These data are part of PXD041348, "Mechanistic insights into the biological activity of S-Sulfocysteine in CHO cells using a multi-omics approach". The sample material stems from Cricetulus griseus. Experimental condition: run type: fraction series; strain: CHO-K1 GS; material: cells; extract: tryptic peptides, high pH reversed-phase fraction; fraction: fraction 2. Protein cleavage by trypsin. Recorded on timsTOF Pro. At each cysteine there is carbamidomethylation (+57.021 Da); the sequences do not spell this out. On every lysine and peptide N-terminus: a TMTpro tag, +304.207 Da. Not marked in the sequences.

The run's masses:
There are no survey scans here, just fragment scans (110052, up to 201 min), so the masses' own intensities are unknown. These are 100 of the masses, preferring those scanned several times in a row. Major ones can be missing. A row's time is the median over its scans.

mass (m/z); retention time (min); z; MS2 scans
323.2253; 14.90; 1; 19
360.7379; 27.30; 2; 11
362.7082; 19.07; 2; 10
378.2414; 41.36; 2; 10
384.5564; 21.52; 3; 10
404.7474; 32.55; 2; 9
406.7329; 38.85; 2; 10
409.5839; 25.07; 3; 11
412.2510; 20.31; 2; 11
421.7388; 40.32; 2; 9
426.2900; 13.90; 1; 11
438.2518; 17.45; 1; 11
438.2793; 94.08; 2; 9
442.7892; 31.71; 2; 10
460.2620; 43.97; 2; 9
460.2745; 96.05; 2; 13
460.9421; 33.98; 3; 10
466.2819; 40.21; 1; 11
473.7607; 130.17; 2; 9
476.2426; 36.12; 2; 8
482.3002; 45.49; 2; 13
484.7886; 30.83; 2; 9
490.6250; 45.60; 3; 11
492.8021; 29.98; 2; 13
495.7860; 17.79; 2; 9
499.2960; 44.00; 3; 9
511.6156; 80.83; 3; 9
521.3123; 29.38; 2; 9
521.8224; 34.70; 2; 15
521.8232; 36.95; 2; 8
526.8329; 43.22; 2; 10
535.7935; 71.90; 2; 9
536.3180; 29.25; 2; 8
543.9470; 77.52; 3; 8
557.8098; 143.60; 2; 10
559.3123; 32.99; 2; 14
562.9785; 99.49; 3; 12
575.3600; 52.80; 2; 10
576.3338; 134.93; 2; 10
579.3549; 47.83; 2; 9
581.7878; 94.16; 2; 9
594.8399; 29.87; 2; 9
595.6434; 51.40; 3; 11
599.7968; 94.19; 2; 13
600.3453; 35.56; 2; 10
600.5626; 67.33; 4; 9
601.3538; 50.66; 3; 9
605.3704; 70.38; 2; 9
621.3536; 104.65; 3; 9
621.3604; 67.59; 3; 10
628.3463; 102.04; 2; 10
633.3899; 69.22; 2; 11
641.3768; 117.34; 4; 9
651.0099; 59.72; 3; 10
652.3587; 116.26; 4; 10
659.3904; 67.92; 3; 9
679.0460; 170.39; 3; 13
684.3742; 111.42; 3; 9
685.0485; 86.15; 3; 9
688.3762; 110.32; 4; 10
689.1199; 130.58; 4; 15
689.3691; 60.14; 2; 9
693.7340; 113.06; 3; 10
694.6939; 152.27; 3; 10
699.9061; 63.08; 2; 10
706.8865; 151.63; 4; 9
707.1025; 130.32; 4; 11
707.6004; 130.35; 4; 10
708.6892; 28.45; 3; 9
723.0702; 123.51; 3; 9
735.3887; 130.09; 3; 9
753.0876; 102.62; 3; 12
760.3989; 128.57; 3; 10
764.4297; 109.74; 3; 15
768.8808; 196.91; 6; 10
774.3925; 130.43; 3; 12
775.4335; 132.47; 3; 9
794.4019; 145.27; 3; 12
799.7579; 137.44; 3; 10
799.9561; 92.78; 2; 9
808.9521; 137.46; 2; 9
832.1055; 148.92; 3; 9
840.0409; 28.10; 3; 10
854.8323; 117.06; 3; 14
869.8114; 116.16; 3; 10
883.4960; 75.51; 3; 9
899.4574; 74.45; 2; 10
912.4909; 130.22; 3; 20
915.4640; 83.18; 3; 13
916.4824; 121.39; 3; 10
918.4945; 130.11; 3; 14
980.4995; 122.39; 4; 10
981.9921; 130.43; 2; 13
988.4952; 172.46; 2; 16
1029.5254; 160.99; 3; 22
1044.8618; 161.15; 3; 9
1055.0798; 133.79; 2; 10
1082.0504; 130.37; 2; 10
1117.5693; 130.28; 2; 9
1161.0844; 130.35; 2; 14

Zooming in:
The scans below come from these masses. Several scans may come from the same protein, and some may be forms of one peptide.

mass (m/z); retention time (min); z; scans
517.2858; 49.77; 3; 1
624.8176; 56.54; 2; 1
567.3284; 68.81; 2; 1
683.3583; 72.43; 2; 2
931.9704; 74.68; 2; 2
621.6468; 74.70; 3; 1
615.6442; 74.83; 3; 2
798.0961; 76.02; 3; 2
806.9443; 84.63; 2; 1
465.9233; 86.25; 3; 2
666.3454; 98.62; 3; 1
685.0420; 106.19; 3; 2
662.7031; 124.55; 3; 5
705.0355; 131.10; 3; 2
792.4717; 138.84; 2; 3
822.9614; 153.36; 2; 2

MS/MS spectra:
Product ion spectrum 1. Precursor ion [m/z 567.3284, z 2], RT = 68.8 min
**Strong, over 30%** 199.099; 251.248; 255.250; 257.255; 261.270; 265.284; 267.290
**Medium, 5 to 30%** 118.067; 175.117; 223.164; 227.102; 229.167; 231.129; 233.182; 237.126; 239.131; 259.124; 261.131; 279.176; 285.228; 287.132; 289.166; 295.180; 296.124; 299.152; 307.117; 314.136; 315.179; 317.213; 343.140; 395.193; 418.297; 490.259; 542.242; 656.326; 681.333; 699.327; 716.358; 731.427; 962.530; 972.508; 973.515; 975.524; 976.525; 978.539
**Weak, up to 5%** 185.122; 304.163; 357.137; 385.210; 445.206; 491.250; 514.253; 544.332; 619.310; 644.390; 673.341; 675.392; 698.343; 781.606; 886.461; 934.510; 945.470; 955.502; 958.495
Top hit: LPESVER (highly likely)
Fragment ions:
| m/z | ion |
|---|---|
| 175.117 | y(1) |
| 304.163 | y(2) |
| 490.259 | y(4) |
| 619.310 | y(5) |
| 716.358 | y(6) |
| 418.297 | b(1) |
| 644.390 | b(3) |
| 731.427 | b(4) |
| 287.132 | y(2)-17 |
| 237.126 | y(4)-17(2+) |
| 698.343 | y(6)-18 |
| 699.327 | y(6)-17 |

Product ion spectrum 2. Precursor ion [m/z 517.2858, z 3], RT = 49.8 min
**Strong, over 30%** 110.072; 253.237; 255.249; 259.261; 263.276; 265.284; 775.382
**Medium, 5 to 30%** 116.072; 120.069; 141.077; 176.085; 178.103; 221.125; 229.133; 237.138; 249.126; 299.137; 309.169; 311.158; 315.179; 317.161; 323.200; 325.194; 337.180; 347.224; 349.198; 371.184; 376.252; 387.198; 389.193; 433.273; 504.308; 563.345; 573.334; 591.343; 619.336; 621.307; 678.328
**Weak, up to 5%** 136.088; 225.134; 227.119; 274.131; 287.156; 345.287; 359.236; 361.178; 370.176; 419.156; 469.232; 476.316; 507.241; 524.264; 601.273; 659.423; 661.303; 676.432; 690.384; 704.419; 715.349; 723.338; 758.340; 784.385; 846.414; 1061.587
Top hit: AGASLAPGPHPDR (almost certain)
Fragment ions:
| m/z | ion |
|---|---|
| 387.198 | y(3) |
| 524.264 | y(4) |
| 621.307 | y(5) |
| 311.158 | y(5)(2+) |
| 678.328 | y(6) |
| 775.382 | y(7) |
| 846.414 | y(8) |
| 376.252 | b(1) |
| 433.273 | b(2) |
| 504.308 | b(3) |
| 591.343 | b(4) |
| 704.419 | b(5) |
| 370.176 | y(3)-17 |
| 661.303 | y(6)-17 |
| 573.334 | b(4)-18 |
| 476.316 | a(3) |
| 563.345 | a(4) |
| 676.432 | a(5) |
| 389.193 | internal-PGPH |
| 601.273 | internal-PGPHPD |
| 110.072 | imm. H |

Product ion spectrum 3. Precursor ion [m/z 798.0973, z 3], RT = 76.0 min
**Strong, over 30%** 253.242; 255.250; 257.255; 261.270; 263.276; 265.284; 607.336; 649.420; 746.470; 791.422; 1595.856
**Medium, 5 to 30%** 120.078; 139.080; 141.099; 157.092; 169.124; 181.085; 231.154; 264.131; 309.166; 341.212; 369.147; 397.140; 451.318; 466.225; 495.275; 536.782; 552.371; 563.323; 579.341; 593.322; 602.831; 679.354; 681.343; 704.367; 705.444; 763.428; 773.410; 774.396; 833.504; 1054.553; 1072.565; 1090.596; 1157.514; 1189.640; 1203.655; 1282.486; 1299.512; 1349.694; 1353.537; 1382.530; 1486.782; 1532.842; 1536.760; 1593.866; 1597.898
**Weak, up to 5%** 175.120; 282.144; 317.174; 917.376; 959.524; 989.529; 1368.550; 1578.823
Top hit: SSQPSPTTVPASDSPPTK (almost certain)
Fragment ions:
| m/z | ion |
|---|---|
| 451.318 | y(1) |
| 552.371 | y(2) |
| 649.420 | y(3) |
| 746.470 | y(4) |
| 833.504 | y(5) |
| 1203.655 | y(9) |
| 607.336 | b(3) |
| 791.422 | b(5) |
| 989.529 | b(7) |
| 1189.640 | b(9) |
| 593.322 | y(9)-18(2+) |
| 773.410 | b(5)-18 |
| 774.396 | b(5)-17 |
| 1072.565 | b(8)-18 |
| 579.341 | a(3) |
| 763.428 | a(5) |
| 282.144 | internal-PSP |

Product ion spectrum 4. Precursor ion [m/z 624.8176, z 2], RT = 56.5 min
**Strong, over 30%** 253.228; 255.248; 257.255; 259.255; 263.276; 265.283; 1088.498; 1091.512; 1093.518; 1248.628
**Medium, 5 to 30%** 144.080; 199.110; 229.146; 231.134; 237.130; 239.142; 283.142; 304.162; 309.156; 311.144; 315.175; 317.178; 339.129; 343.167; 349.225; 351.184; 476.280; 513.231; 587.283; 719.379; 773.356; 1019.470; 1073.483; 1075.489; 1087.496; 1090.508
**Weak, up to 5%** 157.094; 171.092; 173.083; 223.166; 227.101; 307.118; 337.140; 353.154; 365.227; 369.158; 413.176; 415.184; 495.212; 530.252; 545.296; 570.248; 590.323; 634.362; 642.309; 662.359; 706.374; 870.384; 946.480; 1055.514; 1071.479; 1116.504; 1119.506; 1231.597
Top hit: GNWGPEER (highly likely)
Fragment ions:
| m/z | ion |
|---|---|
| 304.162 | y(2) |
| 530.252 | y(4) |
| 587.283 | y(5) |
| 773.356 | y(6) |
| 476.280 | b(2) |
| 662.359 | b(3) |
| 719.379 | b(4) |
| 513.231 | y(4)-17 |
| 570.248 | y(5)-17 |
| 870.384 | y(7)-17 |
| 634.362 | a(3) |
| 1248.628 | precursor |

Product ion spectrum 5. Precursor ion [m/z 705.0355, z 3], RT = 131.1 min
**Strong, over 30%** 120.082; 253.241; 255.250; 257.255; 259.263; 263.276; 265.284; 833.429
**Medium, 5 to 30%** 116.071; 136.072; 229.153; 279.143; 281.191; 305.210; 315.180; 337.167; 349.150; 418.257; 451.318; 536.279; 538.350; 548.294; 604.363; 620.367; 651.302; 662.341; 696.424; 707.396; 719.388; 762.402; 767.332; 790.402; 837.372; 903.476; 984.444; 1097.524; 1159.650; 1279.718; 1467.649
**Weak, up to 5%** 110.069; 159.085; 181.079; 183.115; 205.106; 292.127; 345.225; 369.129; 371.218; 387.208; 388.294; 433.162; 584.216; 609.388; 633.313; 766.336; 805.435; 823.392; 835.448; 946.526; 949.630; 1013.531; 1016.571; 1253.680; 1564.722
Top hit: NENQLIIFADDTYPR (almost certain)
Fragment ions:
| m/z | ion |
|---|---|
| 536.279 | y(4) |
| 651.302 | y(5) |
| 766.336 | y(6) |
| 837.372 | y(7) |
| 984.444 | y(8) |
| 1097.524 | y(9) |
| 548.294 | b(2) |
| 662.341 | b(3) |
| 790.402 | b(4) |
| 903.476 | b(5) |
| 1016.571 | b(6) |
| 762.402 | a(4) |
| 120.082 | imm. F |

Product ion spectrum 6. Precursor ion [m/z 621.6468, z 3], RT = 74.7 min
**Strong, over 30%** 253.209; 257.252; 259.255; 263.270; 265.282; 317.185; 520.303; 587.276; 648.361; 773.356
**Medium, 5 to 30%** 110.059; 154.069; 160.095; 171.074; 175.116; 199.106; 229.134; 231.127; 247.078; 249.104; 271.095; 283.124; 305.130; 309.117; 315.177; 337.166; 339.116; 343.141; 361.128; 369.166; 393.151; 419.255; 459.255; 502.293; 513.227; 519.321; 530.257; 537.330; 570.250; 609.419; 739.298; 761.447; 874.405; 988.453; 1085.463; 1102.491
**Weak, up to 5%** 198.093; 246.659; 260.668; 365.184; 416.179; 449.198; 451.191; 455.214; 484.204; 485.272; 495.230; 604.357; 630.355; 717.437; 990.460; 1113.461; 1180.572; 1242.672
Top hit: NTQINNTWGPEER (almost certain)
Fragment ions:
| m/z | ion |
|---|---|
| 175.116 | y(1) |
| 530.257 | y(4) |
| 587.276 | y(5) |
| 773.356 | y(6) |
| 874.405 | y(7) |
| 988.453 | y(8) |
| 1102.491 | y(9) |
| 419.255 | b(1) |
| 520.303 | b(2) |
| 648.361 | b(3) |
| 761.447 | b(4) |
| 416.179 | y(3)-17 |
| 513.227 | y(4)-17 |
| 570.250 | y(5)-17 |
| 1085.463 | y(9)-17 |
| 502.293 | b(2)-18 |
| 630.355 | b(3)-18 |

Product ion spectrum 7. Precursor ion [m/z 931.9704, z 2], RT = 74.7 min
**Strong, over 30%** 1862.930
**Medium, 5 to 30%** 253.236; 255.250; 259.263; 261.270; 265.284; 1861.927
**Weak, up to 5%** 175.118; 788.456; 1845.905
Top hit: NTQINNTWGPEER (about even)
Fragment ions:
| m/z | ion |
|---|---|
| 175.118 | y(1) |
| 1862.930 | precursor |

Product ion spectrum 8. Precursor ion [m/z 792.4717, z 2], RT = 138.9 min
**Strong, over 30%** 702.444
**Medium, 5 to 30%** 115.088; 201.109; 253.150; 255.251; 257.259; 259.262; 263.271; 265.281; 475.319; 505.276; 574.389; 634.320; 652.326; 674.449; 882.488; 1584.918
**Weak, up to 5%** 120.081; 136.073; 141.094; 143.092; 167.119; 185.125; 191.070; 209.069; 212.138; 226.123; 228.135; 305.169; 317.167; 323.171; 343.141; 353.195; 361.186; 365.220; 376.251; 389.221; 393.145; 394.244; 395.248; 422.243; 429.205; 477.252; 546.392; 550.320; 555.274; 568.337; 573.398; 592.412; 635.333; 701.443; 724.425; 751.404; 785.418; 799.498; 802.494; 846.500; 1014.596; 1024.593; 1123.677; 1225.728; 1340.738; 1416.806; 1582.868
Top hit: AVVQPPQVTEVL (almost certain)
Fragment ions:
| m/z | ion |
|---|---|
| 882.488 | y(8) |
| 376.251 | b(1) |
| 475.319 | b(2) |
| 574.389 | b(3) |
| 702.444 | b(4) |
| 799.498 | b(5) |
| 1123.677 | b(8) |
| 546.392 | a(3) |
| 674.449 | a(4) |
| 323.171 | internal-QPP |
| 555.274 | internal-PQVTE |
| 652.326 | internal-PPQVTE |

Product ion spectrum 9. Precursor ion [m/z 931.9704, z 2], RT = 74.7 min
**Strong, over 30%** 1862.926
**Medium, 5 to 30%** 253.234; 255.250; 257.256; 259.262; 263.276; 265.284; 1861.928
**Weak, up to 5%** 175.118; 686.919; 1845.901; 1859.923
Top hit: NTQINNTWGPEER (about even)
Fragment ions:
| m/z | ion |
|---|---|
| 175.118 | y(1) |
| 1862.926 | precursor |

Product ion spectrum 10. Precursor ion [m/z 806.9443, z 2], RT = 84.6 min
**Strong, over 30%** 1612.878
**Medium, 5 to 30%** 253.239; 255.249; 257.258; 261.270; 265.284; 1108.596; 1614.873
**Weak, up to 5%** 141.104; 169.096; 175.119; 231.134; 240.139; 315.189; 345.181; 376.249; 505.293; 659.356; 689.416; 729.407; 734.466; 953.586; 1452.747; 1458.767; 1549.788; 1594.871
Top hit: AEPGPGAPAAMIAR (highly likely)
Fragment ions:
| m/z | ion |
|---|---|
| 175.119 | y(1) |
| 729.407 | y(7) |
| 1108.596 | y(12) |
| 376.249 | b(1) |
| 505.293 | b(2) |
| 659.356 | b(4) |
| 1612.878 | precursor |

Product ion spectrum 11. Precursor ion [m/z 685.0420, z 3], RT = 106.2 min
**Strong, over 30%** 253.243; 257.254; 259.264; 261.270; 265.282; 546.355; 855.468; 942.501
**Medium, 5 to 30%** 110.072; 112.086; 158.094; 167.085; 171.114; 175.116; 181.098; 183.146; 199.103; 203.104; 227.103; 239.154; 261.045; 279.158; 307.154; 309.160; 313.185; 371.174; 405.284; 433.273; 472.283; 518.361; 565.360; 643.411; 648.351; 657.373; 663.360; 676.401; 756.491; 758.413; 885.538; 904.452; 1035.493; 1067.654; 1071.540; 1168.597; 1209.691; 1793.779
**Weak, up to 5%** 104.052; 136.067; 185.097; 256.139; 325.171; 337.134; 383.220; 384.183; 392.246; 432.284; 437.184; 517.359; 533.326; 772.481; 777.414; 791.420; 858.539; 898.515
Top hit: QLPLEPESPTGQISPR (almost certain)
Fragment ions:
| m/z | ion |
|---|---|
| 175.116 | y(1) |
| 472.283 | y(4) |
| 657.373 | y(6) |
| 758.413 | y(7) |
| 855.468 | y(8) |
| 942.501 | y(9) |
| 1071.540 | y(10) |
| 1168.597 | y(11) |
| 433.273 | b(1) |
| 546.355 | b(2) |
| 643.411 | b(3) |
| 756.491 | b(4) |
| 885.538 | b(5) |
| 158.094 | y(1)-17 |
| 405.284 | a(1) |
| 518.361 | a(2) |
| 112.086 | imm. R-17 |

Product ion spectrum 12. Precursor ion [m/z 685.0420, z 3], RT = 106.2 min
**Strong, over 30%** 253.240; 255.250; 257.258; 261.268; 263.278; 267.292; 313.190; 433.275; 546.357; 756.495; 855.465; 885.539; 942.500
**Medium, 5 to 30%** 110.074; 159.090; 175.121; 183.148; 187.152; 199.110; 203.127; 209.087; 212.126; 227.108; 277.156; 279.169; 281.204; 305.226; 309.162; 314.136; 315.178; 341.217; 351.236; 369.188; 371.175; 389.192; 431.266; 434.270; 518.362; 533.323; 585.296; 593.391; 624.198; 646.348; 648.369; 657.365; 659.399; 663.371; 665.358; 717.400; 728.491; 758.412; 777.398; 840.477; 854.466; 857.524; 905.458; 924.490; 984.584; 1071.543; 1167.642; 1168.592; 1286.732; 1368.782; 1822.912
Same precursor as scan 11 and at about the same time. The peaks in common include that scan's b(5), y(1), y(6), y(7), y(8), y(9), y(10) and y(11).
Top hit: QLPLEPESPTGQISPR (almost certain)
Fragment ions:
| m/z | ion |
|---|---|
| 175.121 | y(1) |
| 657.365 | y(6) |
| 758.412 | y(7) |
| 855.465 | y(8) |
| 942.500 | y(9) |
| 1071.543 | y(10) |
| 1168.592 | y(11) |
| 433.275 | b(1) |
| 546.357 | b(2) |
| 756.495 | b(4) |
| 885.539 | b(5) |
| 924.490 | y(9)-18 |
| 518.362 | a(2) |
| 314.136 | internal-PES |

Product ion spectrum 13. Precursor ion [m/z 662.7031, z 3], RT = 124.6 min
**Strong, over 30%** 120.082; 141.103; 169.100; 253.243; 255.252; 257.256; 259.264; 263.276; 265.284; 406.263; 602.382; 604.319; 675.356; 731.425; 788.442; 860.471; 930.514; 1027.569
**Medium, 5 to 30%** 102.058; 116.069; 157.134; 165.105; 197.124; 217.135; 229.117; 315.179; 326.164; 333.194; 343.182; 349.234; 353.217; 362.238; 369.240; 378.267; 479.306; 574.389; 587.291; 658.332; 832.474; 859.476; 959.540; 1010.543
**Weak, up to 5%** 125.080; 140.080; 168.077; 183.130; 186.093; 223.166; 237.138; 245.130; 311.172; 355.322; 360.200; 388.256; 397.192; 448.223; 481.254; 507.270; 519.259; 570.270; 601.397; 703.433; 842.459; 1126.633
Top hit: TPVEEVPAAIAPFQGR (almost certain)
Fragment ions:
| m/z | ion |
|---|---|
| 360.200 | y(3) |
| 507.270 | y(4) |
| 604.319 | y(5) |
| 675.356 | y(6) |
| 788.442 | y(7) |
| 859.476 | y(8) |
| 930.514 | y(9) |
| 1027.569 | y(10) |
| 1126.633 | y(11) |
| 406.263 | b(1) |
| 602.382 | b(3) |
| 731.425 | b(4) |
| 860.471 | b(5) |
| 959.540 | b(6) |
| 587.291 | y(5)-17 |
| 658.332 | y(6)-17 |
| 1010.543 | y(10)-17 |
| 842.459 | b(5)-18 |
| 378.267 | a(1) |
| 574.389 | a(3) |
| 703.433 | a(4) |
| 832.474 | a(5) |
| 217.135 | internal-PF-28 |
| 229.117 | internal-VE |
| 245.130 | internal-PF |
| 353.217 | internal-PAAI |
| 120.082 | imm. F |

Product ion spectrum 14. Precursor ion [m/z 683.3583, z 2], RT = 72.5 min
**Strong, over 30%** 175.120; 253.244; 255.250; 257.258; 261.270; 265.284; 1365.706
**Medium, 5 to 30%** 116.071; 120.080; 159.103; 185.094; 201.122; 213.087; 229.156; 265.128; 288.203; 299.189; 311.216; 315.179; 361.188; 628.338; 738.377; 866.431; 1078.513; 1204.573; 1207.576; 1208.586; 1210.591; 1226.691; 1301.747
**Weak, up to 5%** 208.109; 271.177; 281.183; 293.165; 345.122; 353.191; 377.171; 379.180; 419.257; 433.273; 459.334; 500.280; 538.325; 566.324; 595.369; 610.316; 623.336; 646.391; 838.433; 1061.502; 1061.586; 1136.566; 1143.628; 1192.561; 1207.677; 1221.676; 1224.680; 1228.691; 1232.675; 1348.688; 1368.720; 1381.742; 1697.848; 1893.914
Top hit: NFGDQPDIR (almost certain)
Fragment ions:
| m/z | ion |
|---|---|
| 175.120 | y(1) |
| 288.203 | y(2) |
| 500.280 | y(4) |
| 628.338 | y(5) |
| 419.257 | b(1) |
| 566.324 | b(2) |
| 623.336 | b(3) |
| 738.377 | b(4) |
| 866.431 | b(5) |
| 1078.513 | b(7) |
| 271.177 | y(2)-17 |
| 1061.502 | b(7)-17 |
| 538.325 | a(2) |
| 838.433 | a(5) |
| 1365.706 | precursor |
| 120.080 | imm. F |

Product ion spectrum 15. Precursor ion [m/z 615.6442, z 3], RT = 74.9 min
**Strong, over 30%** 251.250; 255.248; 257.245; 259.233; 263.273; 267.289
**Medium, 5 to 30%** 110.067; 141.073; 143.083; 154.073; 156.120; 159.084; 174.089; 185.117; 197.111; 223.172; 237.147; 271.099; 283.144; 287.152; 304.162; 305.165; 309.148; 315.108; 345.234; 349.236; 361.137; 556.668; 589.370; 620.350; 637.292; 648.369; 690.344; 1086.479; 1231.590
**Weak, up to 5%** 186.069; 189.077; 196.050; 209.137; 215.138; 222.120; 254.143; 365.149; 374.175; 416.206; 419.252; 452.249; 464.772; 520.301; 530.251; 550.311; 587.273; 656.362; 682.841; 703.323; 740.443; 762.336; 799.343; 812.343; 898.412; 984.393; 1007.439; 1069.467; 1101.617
Top hit: NTQINNT[Dehydrated]WGPEER (less likely)
Fragment ions:
| m/z | ion |
|---|---|
| 304.162 | y(2) |
| 530.251 | y(4) |
| 587.273 | y(5) |
| 419.252 | b(1) |
| 520.301 | b(2) |
| 648.369 | b(3) |

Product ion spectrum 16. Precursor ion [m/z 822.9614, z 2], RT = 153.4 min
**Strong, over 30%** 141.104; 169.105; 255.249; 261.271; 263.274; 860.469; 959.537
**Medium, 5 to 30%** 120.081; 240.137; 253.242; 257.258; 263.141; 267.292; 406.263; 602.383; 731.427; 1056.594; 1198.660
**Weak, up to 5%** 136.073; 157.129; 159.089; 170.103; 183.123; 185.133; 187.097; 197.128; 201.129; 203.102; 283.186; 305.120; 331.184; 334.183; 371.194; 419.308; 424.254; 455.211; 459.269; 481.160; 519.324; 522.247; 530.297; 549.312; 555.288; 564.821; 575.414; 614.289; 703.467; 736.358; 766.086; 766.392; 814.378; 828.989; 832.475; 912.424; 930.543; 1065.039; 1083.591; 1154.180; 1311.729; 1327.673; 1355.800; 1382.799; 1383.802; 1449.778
Against scan 13, the neutral mass is about 341.18 Da lighter. Recurring here: that scan's b(1), b(3), b(4), b(5) and b(6). Shifted by that mass: scan 13's y(5) to 263.141 (y(2) here).
Top hit: TPVEEVPAAIAPF (almost certain)
Fragment ions:
| m/z | ion |
|---|---|
| 263.141 | y(2) |
| 406.263 | b(1) |
| 602.383 | b(3) |
| 731.427 | b(4) |
| 860.469 | b(5) |
| 959.537 | b(6) |
| 1056.594 | b(7) |
| 1198.660 | b(9) |
| 1382.799 | b(11) |
| 832.475 | a(5) |
| 424.254 | internal-PAAIA |
| 455.211 | internal-PVEE |
| 120.081 | imm. F |
| 1383.802 | b(11) isotope |

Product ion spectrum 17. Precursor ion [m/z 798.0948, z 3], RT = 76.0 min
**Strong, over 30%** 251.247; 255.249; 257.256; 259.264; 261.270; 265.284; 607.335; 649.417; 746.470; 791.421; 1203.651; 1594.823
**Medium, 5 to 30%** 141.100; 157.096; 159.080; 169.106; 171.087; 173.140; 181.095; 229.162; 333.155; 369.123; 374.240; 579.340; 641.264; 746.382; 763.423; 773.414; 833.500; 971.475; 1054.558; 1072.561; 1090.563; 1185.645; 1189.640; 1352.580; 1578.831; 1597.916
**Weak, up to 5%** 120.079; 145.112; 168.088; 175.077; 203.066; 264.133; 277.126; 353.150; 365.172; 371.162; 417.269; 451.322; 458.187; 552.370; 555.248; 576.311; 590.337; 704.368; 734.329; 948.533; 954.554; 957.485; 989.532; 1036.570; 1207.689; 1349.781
Same precursor as scan 3 and at about the same time. The peaks in common include scan 3's b(7), b(9), y(1), y(2), y(3), y(4), y(5) and y(9).
Top hit: SSQPSPTTVPASDSPPTK (almost certain)
Fragment ions:
| m/z | ion |
|---|---|
| 451.322 | y(1) |
| 552.370 | y(2) |
| 649.417 | y(3) |
| 746.470 | y(4) |
| 833.500 | y(5) |
| 948.533 | y(6) |
| 1203.651 | y(9) |
| 607.335 | b(3) |
| 791.421 | b(5) |
| 989.532 | b(7) |
| 1090.563 | b(8) |
| 1189.640 | b(9) |
| 1185.645 | y(9)-18 |
| 773.414 | b(5)-18 |
| 1072.561 | b(8)-18 |
| 579.340 | a(3) |
| 763.423 | a(5) |
| 458.187 | internal-PASDS |

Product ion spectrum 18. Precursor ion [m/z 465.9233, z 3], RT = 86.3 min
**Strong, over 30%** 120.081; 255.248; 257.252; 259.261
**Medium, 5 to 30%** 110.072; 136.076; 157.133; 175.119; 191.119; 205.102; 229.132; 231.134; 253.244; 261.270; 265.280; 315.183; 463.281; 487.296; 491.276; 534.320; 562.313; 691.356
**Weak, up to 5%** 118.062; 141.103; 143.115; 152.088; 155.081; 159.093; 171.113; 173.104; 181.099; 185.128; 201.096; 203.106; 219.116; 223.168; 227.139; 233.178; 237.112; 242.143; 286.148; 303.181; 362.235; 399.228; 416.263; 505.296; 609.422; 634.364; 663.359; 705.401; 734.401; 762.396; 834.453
Top hit: GEAEAFAIGAR (almost certain)
Fragment ions:
| m/z | ion |
|---|---|
| 175.119 | y(1) |
| 303.181 | y(3) |
| 416.263 | y(4) |
| 487.296 | y(5) |
| 634.364 | y(6) |
| 705.401 | y(7) |
| 834.453 | y(8) |
| 362.235 | b(1) |
| 491.276 | b(2) |
| 562.313 | b(3) |
| 691.356 | b(4) |
| 762.396 | b(5) |
| 229.132 | y(2)-17 |
| 286.148 | y(3)-17 |
| 399.228 | y(4)-17 |
| 463.281 | a(2) |
| 534.320 | a(3) |
| 663.359 | a(4) |
| 734.401 | a(5) |
| 120.081 | imm. F |

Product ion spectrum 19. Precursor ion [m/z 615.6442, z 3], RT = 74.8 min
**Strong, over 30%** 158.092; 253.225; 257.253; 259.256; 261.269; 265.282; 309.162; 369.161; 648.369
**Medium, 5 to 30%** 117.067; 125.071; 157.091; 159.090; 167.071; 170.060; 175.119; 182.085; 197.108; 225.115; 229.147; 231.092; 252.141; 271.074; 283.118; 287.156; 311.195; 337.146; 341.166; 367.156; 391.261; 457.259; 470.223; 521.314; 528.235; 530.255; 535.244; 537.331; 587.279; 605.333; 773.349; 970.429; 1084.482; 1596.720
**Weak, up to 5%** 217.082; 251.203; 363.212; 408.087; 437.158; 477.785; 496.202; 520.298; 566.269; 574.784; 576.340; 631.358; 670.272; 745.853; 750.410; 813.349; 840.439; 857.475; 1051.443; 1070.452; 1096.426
Compared with scan 6, this peptide measures about 18.01 Da lighter. The peaks in common include that scan's b(2), b(3), y(1), y(4), y(5) and y(6). Moved by the same mass: scan 6's y(8) to 970.429, y(9) to 1084.482.
Top hit: NTQINNT[Dehydrated]WGPEER (more likely than not)
Fragment ions:
| m/z | ion |
|---|---|
| 175.119 | y(1) |
| 530.255 | y(4) |
| 587.279 | y(5) |
| 773.349 | y(6) |
| 970.429 | y(8) |
| 1084.482 | y(9) |
| 520.298 | b(2) |
| 648.369 | b(3) |
| 158.092 | y(1)-17 |
| 857.475 | b(5)-18 |
| 391.261 | a(1) |
| 159.090 | imm. W |

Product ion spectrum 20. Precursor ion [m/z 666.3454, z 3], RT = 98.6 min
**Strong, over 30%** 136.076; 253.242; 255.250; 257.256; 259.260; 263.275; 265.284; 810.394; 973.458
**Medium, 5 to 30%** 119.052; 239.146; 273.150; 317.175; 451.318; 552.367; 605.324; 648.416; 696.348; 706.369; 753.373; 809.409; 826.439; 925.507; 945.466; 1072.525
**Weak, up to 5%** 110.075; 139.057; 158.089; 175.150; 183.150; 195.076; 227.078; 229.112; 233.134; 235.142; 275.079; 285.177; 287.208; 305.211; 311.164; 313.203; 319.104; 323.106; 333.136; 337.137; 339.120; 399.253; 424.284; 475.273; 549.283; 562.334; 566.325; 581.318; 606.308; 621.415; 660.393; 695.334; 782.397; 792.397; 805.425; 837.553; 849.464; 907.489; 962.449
Top hit: FEDGGYVVCNTK (almost certain)
Fragment ions:
| m/z | ion |
|---|---|
| 451.318 | y(1) |
| 552.367 | y(2) |
| 826.439 | y(4) |
| 925.507 | y(5) |
| 581.318 | b(2) |
| 696.348 | b(3) |
| 753.373 | b(4) |
| 810.394 | b(5) |
| 973.458 | b(6) |
| 1072.525 | b(7) |
| 809.409 | y(4)-17 |
| 907.489 | y(5)-18 |
| 424.284 | a(1) |
| 782.397 | a(5) |
| 945.466 | a(6) |
| 136.076 | imm. Y |
| 305.211 | cleaved tag |

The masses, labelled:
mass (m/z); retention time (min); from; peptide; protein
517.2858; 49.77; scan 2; AGASLAPGPHPDR; Map7d1
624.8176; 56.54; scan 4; GNWGPEER; Lgals9
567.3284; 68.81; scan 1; LPESVER; Flot1
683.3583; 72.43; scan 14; NFGDQPDIR; Sf3b3
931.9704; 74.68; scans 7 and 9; NTQINNTWGPEER (uncertain); Lgals9, if the peptide is right
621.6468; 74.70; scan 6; NTQINNTWGPEER; Lgals9
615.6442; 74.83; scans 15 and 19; NTQINNT[Dehydrated]WGPEER (uncertain); Lgals9, if the peptide is right
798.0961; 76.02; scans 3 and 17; SSQPSPTTVPASDSPPTK; Map7d1
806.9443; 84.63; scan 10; AEPGPGAPAAMIAR; Map7d1
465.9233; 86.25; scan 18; GEAEAFAIGAR; Flot1
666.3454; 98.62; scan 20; FEDGGYVVCNTK; Lgals9
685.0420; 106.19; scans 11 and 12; QLPLEPESPTGQISPR; Map7d1
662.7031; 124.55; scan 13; TPVEEVPAAIAPFQGR; Sf3b3
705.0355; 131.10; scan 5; NENQLIIFADDTYPR; Sf3b3
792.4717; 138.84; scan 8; AVVQPPQVTEVL; Map7d1
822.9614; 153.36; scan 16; TPVEEVPAAIAPF; Sf3b3

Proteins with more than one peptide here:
- Scans 1 and 18: 2 peptides of Flotillin (Flot1, A0A8C2MQG0). These scans cover residues 320-330 and 404-410 of its 428 residues.
- Scans 2, 3, 8, 10, 11, 12 and 17: 5 peptides of MAP7 domain-containing protein 1 isoform X2 (Map7d1, A0A9J7FCK6). These scans cover residues 7-20, 65-80, 114-131, 341-353 and 830-841 of its 841 residues.
- Scans 4, 6 and 20: 3 peptides of Galectin (Lgals9, A0A9J7GD15). These scans cover residues 65-76, 79-86 and 277-289 of its 352 residues. Scans 7, 9, 15 and 19 may belong here too.
- Scans 5, 13, 14 and 16: 4 peptides of Splicing factor 3B subunit 3 (Sf3b3, G3HAF4). These scans cover residues 260-268, 943-958 and 1017-1031 of its 1217 residues.